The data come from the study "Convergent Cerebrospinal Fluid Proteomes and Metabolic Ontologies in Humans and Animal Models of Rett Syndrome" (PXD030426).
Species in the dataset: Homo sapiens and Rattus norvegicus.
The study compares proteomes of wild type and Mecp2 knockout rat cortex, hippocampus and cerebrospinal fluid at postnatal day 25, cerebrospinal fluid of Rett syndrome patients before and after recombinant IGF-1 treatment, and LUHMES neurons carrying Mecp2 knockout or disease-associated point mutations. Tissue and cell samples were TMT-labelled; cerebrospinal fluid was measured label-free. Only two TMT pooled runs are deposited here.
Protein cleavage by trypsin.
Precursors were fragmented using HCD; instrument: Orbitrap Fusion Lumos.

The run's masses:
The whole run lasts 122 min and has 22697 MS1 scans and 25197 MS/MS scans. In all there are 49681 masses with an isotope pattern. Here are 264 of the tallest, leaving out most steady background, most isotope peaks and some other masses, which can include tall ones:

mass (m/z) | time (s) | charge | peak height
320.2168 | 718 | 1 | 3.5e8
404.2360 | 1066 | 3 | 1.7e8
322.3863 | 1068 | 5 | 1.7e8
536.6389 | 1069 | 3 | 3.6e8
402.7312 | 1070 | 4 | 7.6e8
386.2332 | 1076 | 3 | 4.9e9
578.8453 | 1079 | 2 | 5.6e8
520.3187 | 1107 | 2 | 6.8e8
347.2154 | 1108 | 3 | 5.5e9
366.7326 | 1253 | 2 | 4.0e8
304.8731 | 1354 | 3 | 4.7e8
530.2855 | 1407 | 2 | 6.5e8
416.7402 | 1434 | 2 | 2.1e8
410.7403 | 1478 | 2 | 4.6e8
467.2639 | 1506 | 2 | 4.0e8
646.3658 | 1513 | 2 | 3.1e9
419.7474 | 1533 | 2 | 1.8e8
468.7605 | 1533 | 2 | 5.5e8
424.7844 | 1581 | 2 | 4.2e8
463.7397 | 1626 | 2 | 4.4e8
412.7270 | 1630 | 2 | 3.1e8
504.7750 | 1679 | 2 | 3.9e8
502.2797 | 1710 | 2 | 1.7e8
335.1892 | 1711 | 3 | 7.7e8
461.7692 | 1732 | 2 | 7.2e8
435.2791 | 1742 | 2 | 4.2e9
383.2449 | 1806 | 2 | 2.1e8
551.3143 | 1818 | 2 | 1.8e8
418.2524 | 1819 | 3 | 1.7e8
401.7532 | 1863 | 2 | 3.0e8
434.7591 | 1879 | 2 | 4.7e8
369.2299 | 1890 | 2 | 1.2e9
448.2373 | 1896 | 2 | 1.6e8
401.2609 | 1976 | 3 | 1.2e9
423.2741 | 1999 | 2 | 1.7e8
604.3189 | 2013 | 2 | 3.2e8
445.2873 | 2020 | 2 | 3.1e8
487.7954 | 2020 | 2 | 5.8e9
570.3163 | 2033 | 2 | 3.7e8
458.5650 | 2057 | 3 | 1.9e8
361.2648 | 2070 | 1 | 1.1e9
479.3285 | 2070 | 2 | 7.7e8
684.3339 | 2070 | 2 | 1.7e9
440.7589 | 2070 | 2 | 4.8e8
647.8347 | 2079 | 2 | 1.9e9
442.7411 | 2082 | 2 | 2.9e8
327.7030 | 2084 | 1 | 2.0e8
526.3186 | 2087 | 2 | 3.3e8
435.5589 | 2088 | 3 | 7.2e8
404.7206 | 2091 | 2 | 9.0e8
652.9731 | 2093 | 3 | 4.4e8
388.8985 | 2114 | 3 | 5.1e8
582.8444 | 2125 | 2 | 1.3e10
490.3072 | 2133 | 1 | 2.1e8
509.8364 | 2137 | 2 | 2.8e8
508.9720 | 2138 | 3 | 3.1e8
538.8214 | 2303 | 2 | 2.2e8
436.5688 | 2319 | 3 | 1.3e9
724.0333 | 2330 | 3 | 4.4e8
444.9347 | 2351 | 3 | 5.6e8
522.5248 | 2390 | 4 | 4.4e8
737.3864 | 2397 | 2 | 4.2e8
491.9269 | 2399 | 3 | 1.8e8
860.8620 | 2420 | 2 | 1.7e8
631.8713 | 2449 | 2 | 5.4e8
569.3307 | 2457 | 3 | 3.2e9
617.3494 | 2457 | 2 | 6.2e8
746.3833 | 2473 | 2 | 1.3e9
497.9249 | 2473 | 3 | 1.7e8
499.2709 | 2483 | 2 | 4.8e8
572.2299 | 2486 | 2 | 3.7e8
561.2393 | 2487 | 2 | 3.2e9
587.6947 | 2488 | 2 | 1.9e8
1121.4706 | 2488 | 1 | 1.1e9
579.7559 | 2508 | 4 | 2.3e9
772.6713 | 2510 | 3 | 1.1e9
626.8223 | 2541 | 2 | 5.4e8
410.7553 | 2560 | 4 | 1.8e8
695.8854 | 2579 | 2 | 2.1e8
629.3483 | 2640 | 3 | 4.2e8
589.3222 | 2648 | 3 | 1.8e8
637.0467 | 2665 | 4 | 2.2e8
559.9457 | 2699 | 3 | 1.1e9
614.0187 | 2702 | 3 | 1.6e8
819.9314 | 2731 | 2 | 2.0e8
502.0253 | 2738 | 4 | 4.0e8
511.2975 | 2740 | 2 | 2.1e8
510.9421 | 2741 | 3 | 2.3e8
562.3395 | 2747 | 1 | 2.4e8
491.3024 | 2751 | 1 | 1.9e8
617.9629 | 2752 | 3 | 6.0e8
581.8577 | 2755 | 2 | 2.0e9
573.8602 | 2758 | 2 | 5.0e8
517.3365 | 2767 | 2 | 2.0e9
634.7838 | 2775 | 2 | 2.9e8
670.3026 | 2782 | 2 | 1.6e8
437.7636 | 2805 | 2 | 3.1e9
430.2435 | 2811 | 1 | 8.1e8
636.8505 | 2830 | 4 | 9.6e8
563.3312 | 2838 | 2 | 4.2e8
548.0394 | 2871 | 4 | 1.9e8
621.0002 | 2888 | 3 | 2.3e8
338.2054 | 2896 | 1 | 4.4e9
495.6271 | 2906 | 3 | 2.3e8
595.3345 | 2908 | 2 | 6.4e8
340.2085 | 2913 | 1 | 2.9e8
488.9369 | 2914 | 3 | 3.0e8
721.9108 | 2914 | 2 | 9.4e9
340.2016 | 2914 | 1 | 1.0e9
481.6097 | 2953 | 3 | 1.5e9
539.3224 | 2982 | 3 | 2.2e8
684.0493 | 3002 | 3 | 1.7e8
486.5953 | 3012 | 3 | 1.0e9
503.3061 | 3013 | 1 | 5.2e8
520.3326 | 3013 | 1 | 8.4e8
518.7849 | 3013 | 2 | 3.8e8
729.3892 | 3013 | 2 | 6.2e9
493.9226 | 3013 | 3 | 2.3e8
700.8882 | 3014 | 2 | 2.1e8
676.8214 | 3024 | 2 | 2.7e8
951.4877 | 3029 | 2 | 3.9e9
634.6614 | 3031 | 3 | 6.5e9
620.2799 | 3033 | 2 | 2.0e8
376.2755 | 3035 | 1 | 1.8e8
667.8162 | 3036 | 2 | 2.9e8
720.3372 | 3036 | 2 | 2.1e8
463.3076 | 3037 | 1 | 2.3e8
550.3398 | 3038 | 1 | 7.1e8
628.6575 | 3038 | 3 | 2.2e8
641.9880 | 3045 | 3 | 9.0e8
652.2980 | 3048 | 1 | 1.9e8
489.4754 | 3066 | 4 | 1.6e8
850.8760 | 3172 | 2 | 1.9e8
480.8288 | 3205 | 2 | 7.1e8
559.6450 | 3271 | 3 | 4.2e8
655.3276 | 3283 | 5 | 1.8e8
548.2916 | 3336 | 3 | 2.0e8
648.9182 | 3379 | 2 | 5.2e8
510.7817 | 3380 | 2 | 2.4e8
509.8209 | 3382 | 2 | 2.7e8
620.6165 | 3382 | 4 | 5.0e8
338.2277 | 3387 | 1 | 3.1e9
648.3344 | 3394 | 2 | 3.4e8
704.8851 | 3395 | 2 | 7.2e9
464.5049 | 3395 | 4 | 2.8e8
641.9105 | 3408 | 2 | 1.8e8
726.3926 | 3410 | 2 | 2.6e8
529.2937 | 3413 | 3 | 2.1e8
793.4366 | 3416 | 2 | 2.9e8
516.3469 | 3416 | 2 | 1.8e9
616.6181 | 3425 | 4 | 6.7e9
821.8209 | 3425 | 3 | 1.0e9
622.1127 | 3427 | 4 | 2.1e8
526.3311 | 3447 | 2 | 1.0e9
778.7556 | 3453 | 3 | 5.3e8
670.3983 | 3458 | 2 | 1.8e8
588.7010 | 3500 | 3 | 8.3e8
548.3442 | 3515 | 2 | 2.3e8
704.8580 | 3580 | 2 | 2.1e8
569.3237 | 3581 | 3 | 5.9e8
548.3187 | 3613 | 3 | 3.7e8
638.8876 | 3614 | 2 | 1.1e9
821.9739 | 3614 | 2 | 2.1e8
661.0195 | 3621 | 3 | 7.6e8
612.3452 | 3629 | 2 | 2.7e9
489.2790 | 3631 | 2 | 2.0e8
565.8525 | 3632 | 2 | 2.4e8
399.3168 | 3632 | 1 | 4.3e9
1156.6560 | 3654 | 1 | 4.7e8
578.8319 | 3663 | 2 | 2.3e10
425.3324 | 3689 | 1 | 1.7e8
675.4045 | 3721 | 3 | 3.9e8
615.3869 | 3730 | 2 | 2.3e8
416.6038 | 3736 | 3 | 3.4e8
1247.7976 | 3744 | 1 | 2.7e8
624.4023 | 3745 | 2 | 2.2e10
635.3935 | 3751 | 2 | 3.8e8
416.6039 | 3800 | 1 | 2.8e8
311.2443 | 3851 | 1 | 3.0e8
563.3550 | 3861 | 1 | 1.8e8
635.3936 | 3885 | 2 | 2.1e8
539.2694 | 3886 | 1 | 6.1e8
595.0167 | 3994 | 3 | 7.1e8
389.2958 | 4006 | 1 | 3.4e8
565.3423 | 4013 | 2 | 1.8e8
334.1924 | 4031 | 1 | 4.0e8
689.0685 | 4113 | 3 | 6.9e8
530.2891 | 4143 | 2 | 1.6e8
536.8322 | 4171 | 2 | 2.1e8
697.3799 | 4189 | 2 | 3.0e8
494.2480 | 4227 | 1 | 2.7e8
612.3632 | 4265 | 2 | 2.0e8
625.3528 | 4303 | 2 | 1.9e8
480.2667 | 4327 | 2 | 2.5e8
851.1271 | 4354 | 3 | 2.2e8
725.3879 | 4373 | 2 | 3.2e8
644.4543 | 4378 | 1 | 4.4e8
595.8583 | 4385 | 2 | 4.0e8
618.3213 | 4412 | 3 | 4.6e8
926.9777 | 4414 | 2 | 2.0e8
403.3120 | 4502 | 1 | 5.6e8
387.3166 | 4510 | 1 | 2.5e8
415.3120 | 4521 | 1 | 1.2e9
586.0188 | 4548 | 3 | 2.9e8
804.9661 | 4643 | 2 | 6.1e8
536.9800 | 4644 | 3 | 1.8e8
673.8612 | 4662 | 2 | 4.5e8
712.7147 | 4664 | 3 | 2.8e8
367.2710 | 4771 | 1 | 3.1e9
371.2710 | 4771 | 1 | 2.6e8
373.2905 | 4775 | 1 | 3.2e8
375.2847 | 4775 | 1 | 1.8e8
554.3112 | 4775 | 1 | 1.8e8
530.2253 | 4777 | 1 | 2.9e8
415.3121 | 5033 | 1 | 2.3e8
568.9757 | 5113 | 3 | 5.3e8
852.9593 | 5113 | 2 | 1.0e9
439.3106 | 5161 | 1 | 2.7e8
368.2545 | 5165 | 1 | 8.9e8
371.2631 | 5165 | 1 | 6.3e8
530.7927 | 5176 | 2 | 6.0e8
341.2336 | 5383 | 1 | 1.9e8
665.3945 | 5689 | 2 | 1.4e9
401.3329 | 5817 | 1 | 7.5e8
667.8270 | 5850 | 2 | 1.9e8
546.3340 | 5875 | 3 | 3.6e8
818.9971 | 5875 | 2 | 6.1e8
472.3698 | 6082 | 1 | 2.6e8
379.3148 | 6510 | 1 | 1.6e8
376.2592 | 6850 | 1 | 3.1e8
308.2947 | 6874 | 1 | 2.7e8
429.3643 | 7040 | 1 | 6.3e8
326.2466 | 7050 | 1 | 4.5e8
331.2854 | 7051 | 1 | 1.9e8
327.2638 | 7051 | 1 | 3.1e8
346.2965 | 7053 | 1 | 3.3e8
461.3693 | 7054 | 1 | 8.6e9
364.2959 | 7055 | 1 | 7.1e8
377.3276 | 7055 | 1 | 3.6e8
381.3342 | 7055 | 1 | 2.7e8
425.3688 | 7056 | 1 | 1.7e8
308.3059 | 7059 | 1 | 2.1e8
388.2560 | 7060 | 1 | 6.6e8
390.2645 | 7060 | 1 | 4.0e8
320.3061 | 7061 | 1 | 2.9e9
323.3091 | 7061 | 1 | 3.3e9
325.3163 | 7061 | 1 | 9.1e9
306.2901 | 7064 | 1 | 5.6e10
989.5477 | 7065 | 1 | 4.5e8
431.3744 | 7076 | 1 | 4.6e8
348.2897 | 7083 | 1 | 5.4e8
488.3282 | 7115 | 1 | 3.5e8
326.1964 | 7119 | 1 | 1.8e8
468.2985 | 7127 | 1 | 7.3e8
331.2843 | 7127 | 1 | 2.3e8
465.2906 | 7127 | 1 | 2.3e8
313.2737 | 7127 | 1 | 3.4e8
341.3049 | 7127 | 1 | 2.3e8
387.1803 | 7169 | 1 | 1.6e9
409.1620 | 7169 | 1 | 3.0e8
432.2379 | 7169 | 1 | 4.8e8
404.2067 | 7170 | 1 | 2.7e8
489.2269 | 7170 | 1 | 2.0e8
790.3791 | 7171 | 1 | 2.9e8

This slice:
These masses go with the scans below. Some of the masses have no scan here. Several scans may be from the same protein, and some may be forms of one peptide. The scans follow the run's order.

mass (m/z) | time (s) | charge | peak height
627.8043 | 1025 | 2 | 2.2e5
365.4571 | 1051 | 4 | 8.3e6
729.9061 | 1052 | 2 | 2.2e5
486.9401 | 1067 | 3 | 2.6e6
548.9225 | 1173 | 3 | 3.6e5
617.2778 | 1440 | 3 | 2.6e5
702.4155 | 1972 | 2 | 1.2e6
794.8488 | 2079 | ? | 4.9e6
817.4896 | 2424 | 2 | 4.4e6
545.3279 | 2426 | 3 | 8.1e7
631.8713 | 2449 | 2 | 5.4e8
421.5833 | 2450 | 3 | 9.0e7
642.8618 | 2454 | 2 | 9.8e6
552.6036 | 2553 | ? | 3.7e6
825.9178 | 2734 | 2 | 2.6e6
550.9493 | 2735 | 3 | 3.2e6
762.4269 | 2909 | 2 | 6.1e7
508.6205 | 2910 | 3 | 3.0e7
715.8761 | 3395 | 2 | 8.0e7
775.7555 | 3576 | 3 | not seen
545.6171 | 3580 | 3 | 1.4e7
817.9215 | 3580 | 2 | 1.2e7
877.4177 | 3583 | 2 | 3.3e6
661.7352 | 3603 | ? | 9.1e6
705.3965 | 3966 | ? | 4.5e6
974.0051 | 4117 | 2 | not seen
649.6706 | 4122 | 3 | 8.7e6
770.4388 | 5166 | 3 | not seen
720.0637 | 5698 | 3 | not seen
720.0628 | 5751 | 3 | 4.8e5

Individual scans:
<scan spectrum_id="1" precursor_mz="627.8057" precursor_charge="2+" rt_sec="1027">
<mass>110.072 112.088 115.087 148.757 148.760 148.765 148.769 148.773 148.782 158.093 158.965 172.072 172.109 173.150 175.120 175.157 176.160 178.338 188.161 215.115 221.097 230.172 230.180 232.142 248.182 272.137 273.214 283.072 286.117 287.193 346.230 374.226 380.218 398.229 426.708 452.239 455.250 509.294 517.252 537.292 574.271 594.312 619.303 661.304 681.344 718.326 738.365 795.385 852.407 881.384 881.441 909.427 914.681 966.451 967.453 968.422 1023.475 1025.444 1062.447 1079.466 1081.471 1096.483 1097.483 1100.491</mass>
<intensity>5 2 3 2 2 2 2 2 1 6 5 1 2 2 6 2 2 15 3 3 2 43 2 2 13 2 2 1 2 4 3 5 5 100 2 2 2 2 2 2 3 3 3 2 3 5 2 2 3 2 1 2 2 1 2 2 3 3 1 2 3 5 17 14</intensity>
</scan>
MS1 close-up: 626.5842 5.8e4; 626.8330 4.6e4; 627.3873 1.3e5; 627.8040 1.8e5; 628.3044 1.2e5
Sequences that fit:
#1 (+229.16)-GSYGSGGGGGGGR: near certain, 99%
Fragment annotation: 175.120 = y1, 232.142 = y2, 517.252 = y7, 574.271 = y8, 661.304 = y9, 718.326 = y10, 881.384 = y11, 968.422 = y12, 287.193 = b1, 374.226 = b2, 537.292 = b3, 594.312 = b4, 681.344 = b5, 738.365 = b6, 795.385 = b7, 852.407 = b8, 909.427 = b9, 966.451 = b10, 1023.475 = b11, 158.093 = y1-NH3, 215.115 = y2-NH3, 272.137 = y3-NH3, 346.230 = a2, 509.294 = a3, 881.441 = a9, 172.072 = internal GGG, 112.088 = Imm-R-NH3, 230.172 = whole tag

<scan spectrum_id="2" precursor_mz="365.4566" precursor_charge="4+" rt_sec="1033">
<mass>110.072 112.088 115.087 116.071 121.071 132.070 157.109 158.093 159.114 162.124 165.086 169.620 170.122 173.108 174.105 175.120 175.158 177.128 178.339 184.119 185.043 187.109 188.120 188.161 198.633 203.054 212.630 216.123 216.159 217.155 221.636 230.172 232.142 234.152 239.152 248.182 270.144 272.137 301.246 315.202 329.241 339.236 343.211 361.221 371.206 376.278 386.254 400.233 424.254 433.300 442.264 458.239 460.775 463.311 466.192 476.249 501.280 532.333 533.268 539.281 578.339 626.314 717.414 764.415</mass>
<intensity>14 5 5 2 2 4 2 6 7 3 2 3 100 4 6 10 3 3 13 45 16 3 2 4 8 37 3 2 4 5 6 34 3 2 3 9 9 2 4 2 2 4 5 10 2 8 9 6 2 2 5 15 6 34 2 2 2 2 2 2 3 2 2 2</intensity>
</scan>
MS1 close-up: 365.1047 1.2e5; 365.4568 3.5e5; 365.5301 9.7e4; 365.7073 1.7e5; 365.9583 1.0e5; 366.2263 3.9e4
Sequences that fit:
#1 (+229.16)-HGDSVRN(+0.98)SK(+229.16): near certain, 99%
Fragment annotation: 376.278 = y1, 463.311 = y2, 578.339 = y3, 460.775 = y6++, 184.119 = b1++, 424.254 = b2, 212.630 = b2++, 539.281 = b3, 270.144 = b3++, 626.314 = b4, 717.414 = y4-NH3, 533.268 = b8-H2O++, 339.236 = a1, 343.211 = internal SVR, 371.206 = internal VRN(+0.98), 458.239 = internal DSVR, 110.072 = Imm-H, 112.088 = Imm-R-NH3, 230.172 = whole tag

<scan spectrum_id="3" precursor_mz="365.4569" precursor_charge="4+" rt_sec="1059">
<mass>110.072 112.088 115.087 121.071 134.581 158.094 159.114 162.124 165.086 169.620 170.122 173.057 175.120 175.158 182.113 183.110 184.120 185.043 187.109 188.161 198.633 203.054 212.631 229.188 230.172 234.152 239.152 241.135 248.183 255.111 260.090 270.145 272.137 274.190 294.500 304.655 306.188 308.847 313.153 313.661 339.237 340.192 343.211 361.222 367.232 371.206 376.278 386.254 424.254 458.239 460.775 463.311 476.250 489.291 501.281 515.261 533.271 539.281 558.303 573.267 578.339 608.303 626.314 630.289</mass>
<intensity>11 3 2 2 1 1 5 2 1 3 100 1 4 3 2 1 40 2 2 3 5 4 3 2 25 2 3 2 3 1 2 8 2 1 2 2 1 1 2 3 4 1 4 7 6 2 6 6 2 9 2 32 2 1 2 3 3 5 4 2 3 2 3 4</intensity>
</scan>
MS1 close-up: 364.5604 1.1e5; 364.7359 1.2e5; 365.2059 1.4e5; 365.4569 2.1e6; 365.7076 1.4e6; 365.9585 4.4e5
Same precursor as scan 2 and at about the same time. The peaks in common include that scan's b2++, b3, b3++, b4, y1, y2, y3 and y6++.
Sequences that fit:
#1 (+229.16)-HGDSVRN(+0.98)SK(+229.16): near certain, 99%
Fragment annotation: 376.278 = y1, 463.311 = y2, 578.339 = y3, 460.775 = y6++, 367.232 = b1, 184.120 = b1++, 424.254 = b2, 212.631 = b2++, 539.281 = b3, 270.145 = b3++, 626.314 = b4, 313.661 = b4++, 294.500 = b6+++, 608.303 = b4-H2O, 304.655 = b4-H2O++, 533.271 = b8-H2O++, 339.237 = a1, 260.090 = internal GDS, 343.211 = internal SVR, 371.206 = internal VRN(+0.98), 458.239 = internal DSVR, 110.072 = Imm-H, 112.088 = Imm-R-NH3, 230.172 = whole tag

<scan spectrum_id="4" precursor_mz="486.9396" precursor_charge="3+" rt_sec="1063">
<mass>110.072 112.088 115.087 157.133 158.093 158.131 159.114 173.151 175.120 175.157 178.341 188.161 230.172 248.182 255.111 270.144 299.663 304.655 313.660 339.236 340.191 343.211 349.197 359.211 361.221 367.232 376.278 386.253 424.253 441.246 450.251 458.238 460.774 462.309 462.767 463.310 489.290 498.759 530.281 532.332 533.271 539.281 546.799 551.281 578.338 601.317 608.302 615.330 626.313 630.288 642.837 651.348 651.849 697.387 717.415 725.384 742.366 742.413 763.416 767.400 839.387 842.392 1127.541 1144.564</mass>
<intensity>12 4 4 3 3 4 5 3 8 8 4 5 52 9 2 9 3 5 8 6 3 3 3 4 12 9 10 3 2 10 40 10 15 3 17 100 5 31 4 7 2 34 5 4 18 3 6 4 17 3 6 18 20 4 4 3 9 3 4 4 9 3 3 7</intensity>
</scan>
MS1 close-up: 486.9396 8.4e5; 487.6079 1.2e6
Same neutral mass as scan 2, at another charge. Recurring here: that scan's b2, b3, b3++, b4, y1, y2, y3 and y6++.
Sequences that fit:
#1 (+229.16)-HGDSVRN(+0.98)SK(+229.16): near certain, 99%
Fragment annotation: 376.278 = y1, 463.310 = y2, 578.338 = y3, 460.774 = y6++, 546.799 = y8++, 367.232 = b1, 424.253 = b2, 539.281 = b3, 270.144 = b3++, 626.313 = b4, 313.660 = b4++, 725.384 = b5, 441.246 = b6++, 498.759 = b7++, 717.415 = y4-NH3, 359.211 = y4-NH3++, 608.302 = b4-H2O, 304.655 = b4-H2O++, 533.271 = b8-H2O++, 339.236 = a1, 697.387 = a5, 343.211 = internal SVR, 458.238 = internal DSVR, 110.072 = Imm-H, 112.088 = Imm-R-NH3, 230.172 = whole tag

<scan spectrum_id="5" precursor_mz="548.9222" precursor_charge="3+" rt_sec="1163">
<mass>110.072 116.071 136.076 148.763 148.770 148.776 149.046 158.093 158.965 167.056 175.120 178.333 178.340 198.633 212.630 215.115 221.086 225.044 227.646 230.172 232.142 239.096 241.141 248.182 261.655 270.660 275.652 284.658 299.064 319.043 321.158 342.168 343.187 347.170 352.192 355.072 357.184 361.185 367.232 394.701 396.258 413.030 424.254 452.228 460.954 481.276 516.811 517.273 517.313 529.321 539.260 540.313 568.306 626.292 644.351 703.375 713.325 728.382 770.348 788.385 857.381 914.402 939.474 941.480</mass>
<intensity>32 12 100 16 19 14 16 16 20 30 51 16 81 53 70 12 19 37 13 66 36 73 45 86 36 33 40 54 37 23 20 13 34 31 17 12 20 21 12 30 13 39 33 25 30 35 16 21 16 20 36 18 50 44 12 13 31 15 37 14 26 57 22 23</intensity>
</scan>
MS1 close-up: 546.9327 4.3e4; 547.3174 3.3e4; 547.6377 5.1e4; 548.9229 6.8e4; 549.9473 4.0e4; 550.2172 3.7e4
Sequences that fit:
#1 (+229.16)-GHGSYGSGSSSGGYR: near certain, 99%
Fragment annotation: 175.120 = y1, 452.228 = y4, 539.260 = y5, 626.292 = y6, 713.325 = y7, 770.348 = y8, 857.381 = y9, 914.402 = y10, 424.254 = b2, 212.630 = b2++, 481.276 = b3, 241.141 = b3++, 568.306 = b4, 284.658 = b4++, 394.701 = b6++, 158.093 = y1-NH3, 321.158 = y2-NH3, 275.652 = b4-H2O++, 357.184 = b5-H2O++, 396.258 = a2, 540.313 = a4, 110.072 = Imm-H, 136.076 = Imm-Y, 230.172 = whole tag

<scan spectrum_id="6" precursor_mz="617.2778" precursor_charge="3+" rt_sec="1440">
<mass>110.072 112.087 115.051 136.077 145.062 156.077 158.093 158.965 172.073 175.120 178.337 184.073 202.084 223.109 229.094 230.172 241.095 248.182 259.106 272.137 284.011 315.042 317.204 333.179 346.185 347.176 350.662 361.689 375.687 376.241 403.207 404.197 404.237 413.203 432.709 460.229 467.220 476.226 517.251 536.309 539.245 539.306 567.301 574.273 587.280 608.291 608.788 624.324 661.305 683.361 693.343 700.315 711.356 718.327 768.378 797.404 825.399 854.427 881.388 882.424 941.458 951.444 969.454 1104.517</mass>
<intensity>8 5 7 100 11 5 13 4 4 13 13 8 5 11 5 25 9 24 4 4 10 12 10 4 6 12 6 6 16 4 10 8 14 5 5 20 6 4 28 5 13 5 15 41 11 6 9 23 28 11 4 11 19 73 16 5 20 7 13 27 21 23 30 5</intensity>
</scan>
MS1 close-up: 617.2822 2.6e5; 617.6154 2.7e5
Compared with scan 1, the neutral mass is about 595.21 Da heavier. Recurring here: scan 1's y1, y7, y8, y9, y10 and y11. Moved by the same mass: scan 1's b1 to 882.424 (b8 here), b2 to 969.454 (b9 here).
Sequences that fit:
#1 (+229.16)-SSYGSGGGSYGSGGGGGGGR: near certain, 99%
Fragment annotation: 175.120 = y1, 346.185 = y4, 403.207 = y5, 460.229 = y6, 517.251 = y7, 574.273 = y8, 661.305 = y9, 718.327 = y10, 881.388 = y11, 317.204 = b1, 404.237 = b2, 567.301 = b3, 624.324 = b4, 711.356 = b5, 768.378 = b6, 825.399 = b7, 882.424 = b8, 969.454 = b9, 158.093 = y1-NH3, 272.137 = y3-NH3, 700.315 = y10-H2O, 350.662 = y10-H2O++, 693.343 = b5-H2O, 951.444 = b9-H2O, 376.241 = a2, 539.306 = a3, 683.361 = a5, 797.404 = a7, 854.427 = a8, 941.458 = a9, 115.051 = internal GG, 145.062 = internal GS, 172.073 = internal GGG, 184.073 = internal GSG-H2O, 202.084 = internal GSG, 229.094 = internal GGGG, 259.106 = internal GSGG, 112.087 = Imm-R-NH3, 136.077 = Imm-Y, 230.172 = whole tag

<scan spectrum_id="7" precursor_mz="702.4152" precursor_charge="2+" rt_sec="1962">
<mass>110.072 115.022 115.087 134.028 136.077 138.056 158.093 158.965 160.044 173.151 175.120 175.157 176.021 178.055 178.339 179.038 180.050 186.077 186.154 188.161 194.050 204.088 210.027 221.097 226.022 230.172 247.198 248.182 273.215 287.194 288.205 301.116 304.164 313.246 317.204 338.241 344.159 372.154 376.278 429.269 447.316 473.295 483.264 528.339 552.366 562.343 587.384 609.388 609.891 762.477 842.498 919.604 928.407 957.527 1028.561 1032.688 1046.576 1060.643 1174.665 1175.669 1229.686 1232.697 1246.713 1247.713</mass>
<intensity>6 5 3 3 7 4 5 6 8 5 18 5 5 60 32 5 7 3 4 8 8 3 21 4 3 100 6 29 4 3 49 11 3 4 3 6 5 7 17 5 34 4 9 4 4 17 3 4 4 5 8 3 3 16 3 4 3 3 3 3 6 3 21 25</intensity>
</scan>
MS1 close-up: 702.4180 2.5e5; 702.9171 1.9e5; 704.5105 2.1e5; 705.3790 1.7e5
Sequences that fit:
#1 GENALK(+229.16)DAK(+229.16): near certain, 99%
Fragment annotation: 376.278 = y1, 447.316 = y2, 562.343 = y3, 919.604 = y4, 1032.688 = y5, 552.366 = y6++, 609.388 = y7++, 301.116 = b3, 372.154 = b4, 842.498 = b6, 957.527 = b7, 1028.561 = b8, 344.159 = a4, 230.172 = whole tag, 609.891 = y7++ M+1

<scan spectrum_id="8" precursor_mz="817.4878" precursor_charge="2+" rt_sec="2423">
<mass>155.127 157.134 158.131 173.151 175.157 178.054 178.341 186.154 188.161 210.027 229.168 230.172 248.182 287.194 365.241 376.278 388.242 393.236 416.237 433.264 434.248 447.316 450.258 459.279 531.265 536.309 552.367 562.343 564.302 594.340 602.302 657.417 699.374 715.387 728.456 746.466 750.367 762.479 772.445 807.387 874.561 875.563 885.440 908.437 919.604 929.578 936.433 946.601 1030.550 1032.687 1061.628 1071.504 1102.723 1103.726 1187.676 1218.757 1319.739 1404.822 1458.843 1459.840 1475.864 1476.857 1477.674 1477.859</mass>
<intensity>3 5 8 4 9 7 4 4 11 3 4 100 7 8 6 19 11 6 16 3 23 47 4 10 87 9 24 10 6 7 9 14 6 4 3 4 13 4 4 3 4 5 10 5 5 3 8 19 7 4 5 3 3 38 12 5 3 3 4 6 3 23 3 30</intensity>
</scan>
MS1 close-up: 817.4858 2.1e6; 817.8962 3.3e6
Against scan 7, the neutral mass is about 230.15 Da heavier. Shared peaks include scan 7's y1, y2, y3, y4, y5 and y6++. Shifted by that mass: scan 7's b3 to 531.265, b4 to 602.302, b7 to 1187.676.
Sequences that fit:
#1 (+229.16)-GEN(+0.98)ALK(+229.16)DAK(+229.16): near certain, 99%
Fragment annotation: 376.278 = y1, 447.316 = y2, 562.343 = y3, 919.604 = y4, 1032.687 = y5, 1103.726 = y6, 552.367 = y6++, 1218.757 = y7, 287.194 = b1, 416.237 = b2, 531.265 = b3, 602.302 = b4, 715.387 = b5, 1187.676 = b7, 594.340 = b7++, 388.242 = a2, 657.417 = internal N(+0.98)ALK(+229.16), 230.172 = whole tag

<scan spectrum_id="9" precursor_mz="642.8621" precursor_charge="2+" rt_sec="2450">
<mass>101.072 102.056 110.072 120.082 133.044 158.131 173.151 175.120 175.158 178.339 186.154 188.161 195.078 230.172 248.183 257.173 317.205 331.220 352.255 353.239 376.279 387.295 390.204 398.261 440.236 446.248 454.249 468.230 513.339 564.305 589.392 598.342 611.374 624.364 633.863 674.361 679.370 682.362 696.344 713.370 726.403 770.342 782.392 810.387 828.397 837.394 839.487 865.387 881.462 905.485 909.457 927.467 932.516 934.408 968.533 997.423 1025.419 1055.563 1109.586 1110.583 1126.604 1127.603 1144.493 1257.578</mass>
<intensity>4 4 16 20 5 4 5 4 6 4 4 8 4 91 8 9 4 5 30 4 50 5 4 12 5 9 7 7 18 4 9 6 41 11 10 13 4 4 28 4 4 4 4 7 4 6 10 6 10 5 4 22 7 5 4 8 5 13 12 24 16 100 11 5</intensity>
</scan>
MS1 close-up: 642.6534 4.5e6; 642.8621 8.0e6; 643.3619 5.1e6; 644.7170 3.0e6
Sequences that fit:
#1 (+229.16)-SEIDNVK(+229.16) + a sodium ion in place of a proton (+21.982 Da) (site open): very likely, 90%
Fragment annotation: 376.279 = y1, 589.392 = y3, 726.403 = y4, 839.487 = y5, 968.533 = y6, 317.205 = b1, 446.248 = b2, 696.344 = b4, 810.387 = b5, 909.457 = b6, 782.392 = a5, 881.462 = a6, 633.863 = precursor-H2O++, 102.056 = Imm-E, 230.172 = whole tag

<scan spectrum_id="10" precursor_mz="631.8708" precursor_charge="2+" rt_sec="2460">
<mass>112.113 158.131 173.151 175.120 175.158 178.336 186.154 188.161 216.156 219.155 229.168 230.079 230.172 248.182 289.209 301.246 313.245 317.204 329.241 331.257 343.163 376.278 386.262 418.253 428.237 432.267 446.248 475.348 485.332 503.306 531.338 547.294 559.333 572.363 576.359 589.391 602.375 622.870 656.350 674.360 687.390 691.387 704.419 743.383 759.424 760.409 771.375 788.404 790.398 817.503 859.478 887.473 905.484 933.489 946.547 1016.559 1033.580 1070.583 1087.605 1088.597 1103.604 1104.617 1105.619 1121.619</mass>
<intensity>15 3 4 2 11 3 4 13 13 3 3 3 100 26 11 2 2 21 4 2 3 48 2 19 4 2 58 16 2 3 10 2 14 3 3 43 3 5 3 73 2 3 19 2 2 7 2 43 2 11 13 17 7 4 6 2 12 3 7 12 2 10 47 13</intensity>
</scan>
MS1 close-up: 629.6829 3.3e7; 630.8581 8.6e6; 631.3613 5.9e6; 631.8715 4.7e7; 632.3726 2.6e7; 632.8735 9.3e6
Compared with scan 9, this peptide measures about 21.98 Da lighter. The peaks in common include that scan's b1, b2, y1 and y3. Moved by the same mass: that scan's b4 to 674.360, b5 to 788.404, b6 to 887.473, y4 to 704.419, y5 to 817.503.
Sequences that fit:
#1 (+229.16)-SEIDNVK(+229.16): near certain, 99%
Fragment annotation: 376.278 = y1, 475.348 = y2, 589.391 = y3, 704.419 = y4, 817.503 = y5, 946.547 = y6, 317.204 = b1, 446.248 = b2, 559.333 = b3, 674.360 = b4, 788.404 = b5, 887.473 = b6, 572.363 = y3-NH3, 687.390 = y4-NH3, 428.237 = b2-H2O, 656.350 = b4-H2O, 771.375 = b5-NH3, 289.209 = a1, 418.253 = a2, 531.338 = a3, 760.409 = a5, 859.478 = a6, 622.870 = precursor-H2O++, 230.079 = internal DN, 343.163 = internal IDN, 230.172 = whole tag

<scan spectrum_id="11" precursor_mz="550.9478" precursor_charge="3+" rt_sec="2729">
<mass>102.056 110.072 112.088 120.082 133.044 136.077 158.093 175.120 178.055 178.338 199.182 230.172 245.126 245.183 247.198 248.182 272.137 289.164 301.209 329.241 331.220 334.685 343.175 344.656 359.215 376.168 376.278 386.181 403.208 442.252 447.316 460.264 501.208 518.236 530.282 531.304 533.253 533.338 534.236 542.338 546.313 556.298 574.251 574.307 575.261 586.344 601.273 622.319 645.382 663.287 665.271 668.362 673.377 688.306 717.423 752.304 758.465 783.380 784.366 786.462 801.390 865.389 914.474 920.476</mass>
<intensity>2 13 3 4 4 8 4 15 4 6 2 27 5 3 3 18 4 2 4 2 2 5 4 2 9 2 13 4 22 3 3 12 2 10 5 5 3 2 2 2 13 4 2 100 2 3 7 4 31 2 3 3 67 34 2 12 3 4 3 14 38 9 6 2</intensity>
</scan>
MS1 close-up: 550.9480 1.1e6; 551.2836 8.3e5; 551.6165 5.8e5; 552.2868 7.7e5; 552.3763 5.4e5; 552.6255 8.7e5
Sequences that fit:
#1 (+229.16)-ETNVILSM(+15.99)DNNR: near certain, 99%
Fragment annotation: 175.120 = y1, 289.164 = y2, 403.208 = y3, 518.236 = y4, 665.271 = y5, 752.304 = y6, 865.389 = y7, 359.215 = b1, 460.264 = b2, 574.307 = b3, 673.377 = b4, 786.462 = b5, 158.093 = y1-NH3, 272.137 = y2-NH3, 386.181 = y3-NH3, 501.208 = y4-NH3, 601.273 = y5-CH4SO, 688.306 = y6-CH4SO, 801.390 = y7-CH4SO, 914.474 = y8-CH4SO, 442.252 = b2-H2O, 556.298 = b3-H2O, 331.220 = a1, 546.313 = a3, 645.382 = a4, 758.465 = a5, 102.056 = Imm-E, 112.088 = Imm-R-NH3, 230.172 = whole tag

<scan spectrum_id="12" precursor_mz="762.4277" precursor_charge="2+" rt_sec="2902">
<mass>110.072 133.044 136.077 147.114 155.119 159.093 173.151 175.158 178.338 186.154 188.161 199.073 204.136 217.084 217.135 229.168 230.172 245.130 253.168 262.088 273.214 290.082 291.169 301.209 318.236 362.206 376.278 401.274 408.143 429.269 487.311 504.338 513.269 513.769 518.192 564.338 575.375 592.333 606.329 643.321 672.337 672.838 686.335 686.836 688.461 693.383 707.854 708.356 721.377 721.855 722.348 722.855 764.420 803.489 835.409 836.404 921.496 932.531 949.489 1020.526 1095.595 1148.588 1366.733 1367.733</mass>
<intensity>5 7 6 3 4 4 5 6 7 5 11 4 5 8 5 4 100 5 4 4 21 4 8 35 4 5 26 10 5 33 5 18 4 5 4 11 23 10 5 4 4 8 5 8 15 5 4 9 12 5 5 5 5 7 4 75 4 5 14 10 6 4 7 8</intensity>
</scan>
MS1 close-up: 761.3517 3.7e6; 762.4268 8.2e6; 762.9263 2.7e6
Sequences that fit:
#1 (+229.16)-AQYEDIAQK(+229.16): near certain, 99%
Fragment annotation: 376.278 = y1, 504.338 = y2, 575.375 = y3, 688.461 = y4, 803.489 = y5, 932.531 = y6, 1095.595 = y7, 301.209 = b1, 429.269 = b2, 592.333 = b3, 721.377 = b4, 836.404 = b5, 949.489 = b6, 1020.526 = b7, 1148.588 = b8, 487.311 = y2-NH3, 273.214 = a1, 401.274 = a2, 564.338 = a3, 693.383 = a4, 921.496 = a6, 408.143 = internal YED, 136.077 = Imm-Y, 230.172 = whole tag

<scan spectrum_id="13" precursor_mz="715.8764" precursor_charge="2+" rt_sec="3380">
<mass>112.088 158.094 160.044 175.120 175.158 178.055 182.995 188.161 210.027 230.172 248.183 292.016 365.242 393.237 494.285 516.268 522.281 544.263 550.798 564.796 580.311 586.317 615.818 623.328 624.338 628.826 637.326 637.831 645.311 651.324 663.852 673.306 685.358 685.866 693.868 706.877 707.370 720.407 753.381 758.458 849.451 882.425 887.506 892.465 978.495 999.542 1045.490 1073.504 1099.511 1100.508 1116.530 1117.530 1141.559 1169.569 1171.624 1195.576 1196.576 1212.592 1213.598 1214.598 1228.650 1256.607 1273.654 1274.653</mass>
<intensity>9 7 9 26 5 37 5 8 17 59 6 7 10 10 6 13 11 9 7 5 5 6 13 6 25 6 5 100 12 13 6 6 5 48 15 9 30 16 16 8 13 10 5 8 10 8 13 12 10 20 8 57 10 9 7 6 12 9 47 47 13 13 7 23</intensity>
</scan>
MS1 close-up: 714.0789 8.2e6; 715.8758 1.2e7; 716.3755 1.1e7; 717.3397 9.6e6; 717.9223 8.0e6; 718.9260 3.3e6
Sequences that fit:
#1 (+229.16)-YEELQITAGR, carrying a sodium ion in place of a proton (+21.982 Da) at an undetermined site: toss-up, 40%
Fragment annotation: 175.120 = y1, 758.458 = y7, 887.506 = y8, 393.237 = b1, 544.263 = b2, 673.306 = b3, 158.094 = y1-NH3, 365.242 = a1, 516.268 = a2, 645.311 = a3, 706.877 = precursor-H2O++, 707.370 = precursor-NH3++, 112.088 = Imm-R-NH3, 230.172 = whole tag

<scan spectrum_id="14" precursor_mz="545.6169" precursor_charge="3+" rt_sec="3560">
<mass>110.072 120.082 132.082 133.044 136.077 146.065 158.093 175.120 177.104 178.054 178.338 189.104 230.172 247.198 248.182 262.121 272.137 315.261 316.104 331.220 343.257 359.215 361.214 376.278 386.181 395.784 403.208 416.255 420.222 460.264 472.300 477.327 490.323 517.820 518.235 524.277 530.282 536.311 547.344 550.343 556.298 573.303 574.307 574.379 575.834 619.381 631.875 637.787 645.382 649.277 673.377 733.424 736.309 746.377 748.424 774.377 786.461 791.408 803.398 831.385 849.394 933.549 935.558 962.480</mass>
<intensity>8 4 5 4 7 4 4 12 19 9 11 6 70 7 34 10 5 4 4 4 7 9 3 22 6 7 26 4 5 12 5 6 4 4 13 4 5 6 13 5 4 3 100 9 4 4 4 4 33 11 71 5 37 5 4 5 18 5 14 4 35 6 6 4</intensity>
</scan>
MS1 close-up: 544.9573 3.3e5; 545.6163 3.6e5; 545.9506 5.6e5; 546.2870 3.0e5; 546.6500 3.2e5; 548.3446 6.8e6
Compared with scan 11, the neutral mass is about 15.99 Da lighter. Recurring here: scan 11's b1, b2, b3, b4, b5, y1, y3 and y4. Moved by the same mass: that scan's y5 to 649.277, y6 to 736.309, y7 to 849.394.
Sequences that fit:
#1 (+229.16)-ETNVILSMDNNR: near certain, 99%
Fragment annotation: 175.120 = y1, 403.208 = y3, 518.235 = y4, 649.277 = y5, 736.309 = y6, 849.394 = y7, 962.480 = y8, 359.215 = b1, 460.264 = b2, 574.307 = b3, 673.377 = b4, 786.461 = b5, 158.093 = y1-NH3, 272.137 = y2-NH3, 386.181 = y3-NH3, 831.385 = y7-H2O, 556.298 = b3-H2O, 331.220 = a1, 645.382 = a4, 230.172 = whole tag

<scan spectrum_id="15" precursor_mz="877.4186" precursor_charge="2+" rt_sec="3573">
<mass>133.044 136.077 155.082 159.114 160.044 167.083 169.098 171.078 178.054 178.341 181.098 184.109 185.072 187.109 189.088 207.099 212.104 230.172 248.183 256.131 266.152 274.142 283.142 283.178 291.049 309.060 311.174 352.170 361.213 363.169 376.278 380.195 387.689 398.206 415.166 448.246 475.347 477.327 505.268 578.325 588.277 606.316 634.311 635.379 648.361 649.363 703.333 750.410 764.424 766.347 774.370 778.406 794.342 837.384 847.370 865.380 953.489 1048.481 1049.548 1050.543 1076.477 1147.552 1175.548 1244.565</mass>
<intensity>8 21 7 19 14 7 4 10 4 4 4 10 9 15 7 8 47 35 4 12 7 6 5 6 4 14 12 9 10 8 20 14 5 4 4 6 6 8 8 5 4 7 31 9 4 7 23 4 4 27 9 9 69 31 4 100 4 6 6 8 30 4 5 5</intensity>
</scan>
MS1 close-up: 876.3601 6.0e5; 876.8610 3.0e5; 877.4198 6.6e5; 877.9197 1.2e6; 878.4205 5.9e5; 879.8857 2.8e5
Sequences that fit:
#1 (+229.16)-MSGEC(+57.02)APNVSVSVST: near certain, 99%
Fragment annotation: 207.099 = y2, 361.213 = b1, 448.246 = b2, 505.268 = b3, 634.311 = b4, 794.342 = b5, 865.380 = b6, 1076.477 = b8, 1175.548 = b9, 189.088 = y2-H2O, 847.370 = b6-H2O, 1244.565 = b10-H2O, 606.316 = a4, 766.347 = a5, 837.384 = a6, 1048.481 = a8, 1147.552 = a9, 256.131 = internal SVS-H2O, 274.142 = internal SVS, 283.142 = internal APN, 311.174 = internal PNV, 398.206 = internal PNVS, 133.044 = Imm-C(cam), 230.172 = whole tag

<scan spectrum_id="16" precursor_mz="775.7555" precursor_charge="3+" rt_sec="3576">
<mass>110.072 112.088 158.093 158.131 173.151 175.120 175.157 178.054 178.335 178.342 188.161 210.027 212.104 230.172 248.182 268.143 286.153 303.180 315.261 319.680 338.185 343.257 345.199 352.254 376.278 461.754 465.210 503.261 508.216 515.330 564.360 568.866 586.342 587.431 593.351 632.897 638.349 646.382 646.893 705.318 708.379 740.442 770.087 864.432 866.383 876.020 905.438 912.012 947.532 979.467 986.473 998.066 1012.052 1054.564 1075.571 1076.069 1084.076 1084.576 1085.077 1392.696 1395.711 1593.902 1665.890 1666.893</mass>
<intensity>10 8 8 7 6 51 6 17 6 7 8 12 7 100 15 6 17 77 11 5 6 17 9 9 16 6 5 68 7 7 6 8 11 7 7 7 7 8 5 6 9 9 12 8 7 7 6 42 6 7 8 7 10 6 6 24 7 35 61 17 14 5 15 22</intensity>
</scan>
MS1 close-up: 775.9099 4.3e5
Sequences that fit: unassigned

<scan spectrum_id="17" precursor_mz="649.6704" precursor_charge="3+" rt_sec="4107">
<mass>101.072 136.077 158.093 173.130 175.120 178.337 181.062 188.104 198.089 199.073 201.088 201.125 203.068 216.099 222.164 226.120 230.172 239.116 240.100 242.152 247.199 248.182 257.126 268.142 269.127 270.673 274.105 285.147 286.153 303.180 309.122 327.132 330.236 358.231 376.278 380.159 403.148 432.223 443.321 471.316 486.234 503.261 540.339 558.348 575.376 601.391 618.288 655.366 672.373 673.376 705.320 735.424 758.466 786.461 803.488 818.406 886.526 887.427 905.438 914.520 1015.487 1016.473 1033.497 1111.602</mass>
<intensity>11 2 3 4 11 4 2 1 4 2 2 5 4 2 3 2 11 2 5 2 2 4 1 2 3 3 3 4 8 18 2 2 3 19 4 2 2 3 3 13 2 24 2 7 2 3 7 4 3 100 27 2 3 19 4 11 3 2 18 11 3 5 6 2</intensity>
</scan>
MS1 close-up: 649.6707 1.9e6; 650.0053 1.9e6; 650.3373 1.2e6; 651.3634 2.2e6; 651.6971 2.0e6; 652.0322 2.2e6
Sequences that fit:
#1 (+229.16)-QISN(+0.98)LQQSISDAEQR: near certain, 99%
Fragment annotation: 175.120 = y1, 303.180 = y2, 432.223 = y3, 503.261 = y4, 618.288 = y5, 705.320 = y6, 818.406 = y7, 905.438 = y8, 1033.497 = y9, 358.231 = b1, 471.316 = b2, 558.348 = b3, 673.376 = b4, 786.461 = b5, 914.520 = b6, 158.093 = y1-NH3, 286.153 = y2-NH3, 486.234 = y4-NH3, 887.427 = y8-H2O, 1015.487 = y9-H2O, 1016.473 = y9-NH3, 540.339 = b3-H2O, 655.366 = b4-H2O, 1111.602 = b8-H2O, 330.236 = a1, 443.321 = a2, 758.466 = a5, 886.526 = a6, 173.130 = internal IS-CO, 188.104 = internal QS-CO, 198.089 = internal QS-H2O, 201.088 = internal AE, 201.125 = internal IS, 203.068 = internal SN(+0.98), 216.099 = internal QS, 242.152 = internal LQ, 257.126 = internal QQ, 274.105 = internal SDA, 403.148 = internal SDAE, 101.072 = Imm-Q, 230.172 = whole tag

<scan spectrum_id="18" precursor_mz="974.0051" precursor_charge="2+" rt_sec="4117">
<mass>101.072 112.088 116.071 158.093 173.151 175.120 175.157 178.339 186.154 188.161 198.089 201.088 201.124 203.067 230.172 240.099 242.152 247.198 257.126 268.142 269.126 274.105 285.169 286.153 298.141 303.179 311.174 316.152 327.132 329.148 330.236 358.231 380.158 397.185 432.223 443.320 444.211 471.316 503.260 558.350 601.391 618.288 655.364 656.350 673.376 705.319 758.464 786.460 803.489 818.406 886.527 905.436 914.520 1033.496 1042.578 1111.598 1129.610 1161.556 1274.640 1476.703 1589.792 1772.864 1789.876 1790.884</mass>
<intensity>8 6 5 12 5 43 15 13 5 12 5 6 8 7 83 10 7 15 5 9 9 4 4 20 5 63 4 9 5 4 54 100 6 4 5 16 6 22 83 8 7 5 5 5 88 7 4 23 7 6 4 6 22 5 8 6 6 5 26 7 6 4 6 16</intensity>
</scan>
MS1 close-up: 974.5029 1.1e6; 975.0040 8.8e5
The same neutral mass as scan 17, in a different charge state and at about the same time. Shared peaks include that scan's y2, y3, y4, y5, y6, y7, y8 and y9.
Sequences that fit:
#1 (+229.16)-QISN(+0.98)LQQSISDAEQR: near certain, 99%
Fragment annotation: 175.120 = y1, 303.179 = y2, 432.223 = y3, 503.260 = y4, 618.288 = y5, 705.319 = y6, 818.406 = y7, 905.436 = y8, 1033.496 = y9, 1161.556 = y10, 1274.640 = y11, 1476.703 = y13, 1589.792 = y14, 358.231 = b1, 471.316 = b2, 558.350 = b3, 673.376 = b4, 786.460 = b5, 914.520 = b6, 1042.578 = b7, 1129.610 = b8, 158.093 = y1-NH3, 285.169 = y2-H2O, 286.153 = y2-NH3, 655.364 = b4-H2O, 656.350 = b4-NH3, 1111.598 = b8-H2O, 330.236 = a1, 443.320 = a2, 758.464 = a5, 886.527 = a6, 201.088 = internal AE, 201.124 = internal IS, 203.067 = internal SN(+0.98), 242.152 = internal LQ, 257.126 = internal QQ, 274.105 = internal SDA, 298.141 = internal ISN(+0.98)-H2O, 316.152 = internal ISN(+0.98), 329.148 = internal AEQ, 444.211 = internal SN(+0.98)LQ, 101.072 = Imm-Q, 112.088 = Imm-R-NH3, 230.172 = whole tag

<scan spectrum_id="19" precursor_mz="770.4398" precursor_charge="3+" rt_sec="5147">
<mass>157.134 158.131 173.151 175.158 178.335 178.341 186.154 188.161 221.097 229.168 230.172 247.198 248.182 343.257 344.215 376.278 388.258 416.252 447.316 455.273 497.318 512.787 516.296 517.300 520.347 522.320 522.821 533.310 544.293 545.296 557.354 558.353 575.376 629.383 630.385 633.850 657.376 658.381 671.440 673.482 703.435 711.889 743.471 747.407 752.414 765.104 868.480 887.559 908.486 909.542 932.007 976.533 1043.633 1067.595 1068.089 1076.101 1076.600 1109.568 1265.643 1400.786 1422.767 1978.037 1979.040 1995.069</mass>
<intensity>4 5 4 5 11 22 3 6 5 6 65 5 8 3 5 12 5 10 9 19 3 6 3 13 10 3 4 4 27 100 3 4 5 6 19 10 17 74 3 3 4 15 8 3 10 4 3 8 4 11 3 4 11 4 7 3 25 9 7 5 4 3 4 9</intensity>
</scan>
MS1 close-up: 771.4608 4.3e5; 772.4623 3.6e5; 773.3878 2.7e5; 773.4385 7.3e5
Sequences that fit:
#1 (+229.16)-NK(+229.16)LNDLEDALQQAK(+229.16) with a sodium ion in place of a proton (+21.982 Da); the site is not settled: very likely, 90%
Fragment annotation: 376.278 = y1, 447.316 = y2, 575.376 = y3, 703.435 = y4, 887.559 = y6, 512.787 = y7++, 633.850 = y9++, 344.215 = b1, 1043.633 = b5, 522.320 = b5++, 1422.767 = b8, 711.889 = b8++, 747.407 = b9++, 932.007 = b12++, 558.353 = y3-NH3, 673.482 = a2, 230.172 = whole tag

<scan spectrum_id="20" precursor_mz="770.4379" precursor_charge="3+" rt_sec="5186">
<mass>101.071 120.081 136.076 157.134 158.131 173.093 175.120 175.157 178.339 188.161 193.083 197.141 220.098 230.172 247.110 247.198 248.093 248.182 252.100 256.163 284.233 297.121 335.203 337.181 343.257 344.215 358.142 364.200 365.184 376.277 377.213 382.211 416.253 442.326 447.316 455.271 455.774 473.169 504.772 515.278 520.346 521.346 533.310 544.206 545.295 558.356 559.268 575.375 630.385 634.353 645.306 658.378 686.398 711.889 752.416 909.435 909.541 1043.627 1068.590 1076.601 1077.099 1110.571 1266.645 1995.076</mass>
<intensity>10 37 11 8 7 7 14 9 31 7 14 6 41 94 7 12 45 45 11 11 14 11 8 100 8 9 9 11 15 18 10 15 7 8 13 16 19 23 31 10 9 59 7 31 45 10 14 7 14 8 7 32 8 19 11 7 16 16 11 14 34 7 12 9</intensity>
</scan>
Sequences that fit:
#1 (+229.16)-NK(+229.16)LNDLEDALQQAK(+229.16) with a sodium ion in place of a proton (+21.982 Da) (unlocalised): toss-up, 40%
Fragment annotation: 376.277 = y1, 447.316 = y2, 575.375 = y3, 344.215 = b1, 1043.627 = b5, 711.889 = b8++, 101.071 = Imm-Q, 230.172 = whole tag

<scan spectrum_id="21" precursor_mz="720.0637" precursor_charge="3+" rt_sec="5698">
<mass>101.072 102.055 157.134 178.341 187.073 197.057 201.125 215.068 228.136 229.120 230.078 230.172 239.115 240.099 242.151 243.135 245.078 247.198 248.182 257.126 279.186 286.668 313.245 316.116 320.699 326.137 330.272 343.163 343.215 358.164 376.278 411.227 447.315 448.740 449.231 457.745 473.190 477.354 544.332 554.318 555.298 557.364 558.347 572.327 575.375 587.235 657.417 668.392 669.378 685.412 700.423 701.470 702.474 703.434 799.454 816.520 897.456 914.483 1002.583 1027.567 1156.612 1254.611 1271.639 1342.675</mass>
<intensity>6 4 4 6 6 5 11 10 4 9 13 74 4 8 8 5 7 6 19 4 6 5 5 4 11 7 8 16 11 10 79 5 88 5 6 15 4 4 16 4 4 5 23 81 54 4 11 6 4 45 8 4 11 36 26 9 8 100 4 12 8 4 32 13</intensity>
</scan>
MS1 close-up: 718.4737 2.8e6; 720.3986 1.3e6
Compared with scan 19, this peptide measures about 151.13 Da lighter. Recurring here: scan 19's y1, y2, y3 and y4. Shifted by that mass: that scan's b8 to 1271.639.
Sequences that fit:
#1 (+229.16)-NK(+100.02)LNDLEDALQQAK(+229.16): very likely, 90%
Fragment annotation: 376.278 = y1, 447.315 = y2, 575.375 = y3, 703.434 = y4, 816.520 = y5, 1002.583 = y7, 572.327 = b2, 286.668 = b2++, 685.412 = b3, 799.454 = b4, 914.483 = b5, 457.745 = b5++, 1027.567 = b6, 1156.612 = b7, 1271.639 = b8, 1342.675 = b9, 557.364 = y3-H2O, 558.347 = y3-NH3, 554.318 = b2-H2O, 555.298 = b2-NH3, 897.456 = b5-NH3, 448.740 = b5-H2O++, 449.231 = b5-NH3++, 1254.611 = b8-NH3, 544.332 = a2, 657.417 = a3, 187.073 = internal DA, 201.125 = internal DL-CO, 228.136 = internal LN, 229.120 = internal DL, 230.078 = internal ND, 242.151 = internal LQ, 243.135 = internal LE, 245.078 = internal ED, 257.126 = internal QQ, 316.116 = internal EDA, 343.163 = internal LND, 358.164 = internal DLE, 473.190 = internal DLED, 101.072 = Imm-Q, 102.055 = Imm-E, 230.172 = whole tag

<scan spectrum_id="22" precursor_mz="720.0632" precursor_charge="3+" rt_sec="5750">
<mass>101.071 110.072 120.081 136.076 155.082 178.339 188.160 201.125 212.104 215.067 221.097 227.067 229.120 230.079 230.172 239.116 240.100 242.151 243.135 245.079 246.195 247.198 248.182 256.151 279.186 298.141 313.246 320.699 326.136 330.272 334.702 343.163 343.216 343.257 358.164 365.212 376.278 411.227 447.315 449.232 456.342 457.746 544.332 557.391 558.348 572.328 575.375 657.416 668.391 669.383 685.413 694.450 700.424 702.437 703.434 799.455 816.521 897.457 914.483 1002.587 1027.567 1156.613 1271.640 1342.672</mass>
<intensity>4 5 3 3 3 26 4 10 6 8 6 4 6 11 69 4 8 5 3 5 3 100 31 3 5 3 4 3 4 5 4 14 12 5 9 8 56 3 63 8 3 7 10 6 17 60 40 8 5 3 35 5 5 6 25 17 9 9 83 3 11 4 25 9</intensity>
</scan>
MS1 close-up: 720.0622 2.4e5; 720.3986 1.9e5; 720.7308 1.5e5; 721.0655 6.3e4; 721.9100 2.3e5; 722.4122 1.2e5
Same precursor as scan 21. The peaks in common include scan 21's b8, b9, y1, y2, y3, y4, y5 and y7.
Sequences that fit:
#1 (+229.16)-NK(+100.02)LNDLEDALQQAK(+229.16): very likely, 90%
Fragment annotation: 376.278 = y1, 447.315 = y2, 575.375 = y3, 703.434 = y4, 816.521 = y5, 1002.587 = y7, 572.328 = b2, 685.413 = b3, 799.455 = b4, 914.483 = b5, 457.746 = b5++, 1027.567 = b6, 1156.613 = b7, 1271.640 = b8, 1342.672 = b9, 558.348 = y3-NH3, 668.391 = b3-NH3, 897.457 = b5-NH3, 449.232 = b5-NH3++, 544.332 = a2, 657.416 = a3, 201.125 = internal DL-CO, 227.067 = internal ED-H2O, 229.120 = internal DL, 230.079 = internal ND, 242.151 = internal LQ, 243.135 = internal LE, 245.079 = internal ED, 343.163 = internal LND, 358.164 = internal DLE, 101.071 = Imm-Q, 230.172 = whole tag

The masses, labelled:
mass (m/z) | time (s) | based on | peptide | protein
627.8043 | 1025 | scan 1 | (+229.16)-GSYGSGGGGGGGR | KRT1 (or a close relative)
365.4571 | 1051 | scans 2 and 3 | (+229.16)-HGDSVRN(+0.98)SK(+229.16) | KRT1 (or a close relative)
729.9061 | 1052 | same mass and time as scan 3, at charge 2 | (+229.16)-HGDSVRN(+0.98)SK(+229.16) | KRT1 (or a close relative)
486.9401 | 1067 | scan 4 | (+229.16)-HGDSVRN(+0.98)SK(+229.16) | KRT1 (or a close relative)
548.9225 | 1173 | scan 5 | (+229.16)-GHGSYGSGSSSGGYR | KRT1 (or a close relative)
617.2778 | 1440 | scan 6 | (+229.16)-SSYGSGGGSYGSGGGGGGGR | KRT1 (or a close relative)
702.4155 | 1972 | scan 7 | GENALK(+229.16)DAK(+229.16) | KRT1 (or a close relative)
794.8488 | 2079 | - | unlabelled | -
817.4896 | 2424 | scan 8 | (+229.16)-GEN(+0.98)ALK(+229.16)DAK(+229.16) | KRT1 (or a close relative)
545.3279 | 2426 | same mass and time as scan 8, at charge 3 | (+229.16)-GEN(+0.98)ALK(+229.16)DAK(+229.16) | KRT1 (or a close relative)
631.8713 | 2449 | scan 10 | (+229.16)-SEIDNVK(+229.16) | KRT1 (or a close relative)
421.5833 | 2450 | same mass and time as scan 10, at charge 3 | (+229.16)-SEIDNVK(+229.16) | KRT1 (or a close relative)
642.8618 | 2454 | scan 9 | (+229.16)-SEIDNVK(+229.16) with a sodium ion in place of a proton (+21.982 Da); the site is not settled | KRT1 (or a close relative)
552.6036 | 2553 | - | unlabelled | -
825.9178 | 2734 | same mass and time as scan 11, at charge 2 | (+229.16)-ETNVILSM(+15.99)DNNR | KRT1 (or a close relative)
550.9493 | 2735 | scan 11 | (+229.16)-ETNVILSM(+15.99)DNNR | KRT1 (or a close relative)
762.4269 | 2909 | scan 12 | (+229.16)-AQYEDIAQK(+229.16) | KRT1 (or a close relative)
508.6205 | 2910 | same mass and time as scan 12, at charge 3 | (+229.16)-AQYEDIAQK(+229.16) | KRT1 (or a close relative)
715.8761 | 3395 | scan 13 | (+229.16)-YEELQITAGR with a sodium ion in place of a proton (+21.982 Da); the site is not settled (only a guess) | KRT1 (or a close relative), if the peptide is right
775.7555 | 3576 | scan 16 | unlabelled | -
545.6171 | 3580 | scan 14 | (+229.16)-ETNVILSMDNNR | KRT1 (or a close relative)
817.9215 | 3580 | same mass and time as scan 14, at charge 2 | (+229.16)-ETNVILSMDNNR | KRT1 (or a close relative)
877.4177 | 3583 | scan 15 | (+229.16)-MSGEC(+57.02)APNVSVSVST | KRT1 (or a close relative)
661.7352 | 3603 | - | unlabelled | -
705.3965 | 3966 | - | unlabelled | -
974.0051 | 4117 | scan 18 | (+229.16)-QISN(+0.98)LQQSISDAEQR | KRT1 (or a close relative)
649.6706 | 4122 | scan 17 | (+229.16)-QISN(+0.98)LQQSISDAEQR | KRT1 (or a close relative)
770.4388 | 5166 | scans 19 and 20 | (+229.16)-NK(+229.16)LNDLEDALQQAK(+229.16), carrying a sodium ion in place of a proton (+21.982 Da) at an undetermined site | KRT1 (or a close relative)
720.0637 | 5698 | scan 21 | (+229.16)-NK(+100.02)LNDLEDALQQAK(+229.16) | KRT1 (or a close relative)
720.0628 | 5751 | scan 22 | (+229.16)-NK(+100.02)LNDLEDALQQAK(+229.16) | KRT1 (or a close relative)

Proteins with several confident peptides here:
- Scans 1, 2, 3, 4, 5, 6, 7, 8, 9, 10, 11, 12, 14, 15, 17, 18, 19, 21 and 22: 11 peptides of Keratin, type II cytoskeletal 1 (KRT1, P04264, Homo sapiens). These scans cover residues 332-343, 356-364, 387-395, 410-416, 418-455, 493-507, 530-549 and 574-588 of its 644 residues. 1 of the peptides could also come from a close relative. Scans 13 and 20 may belong here too.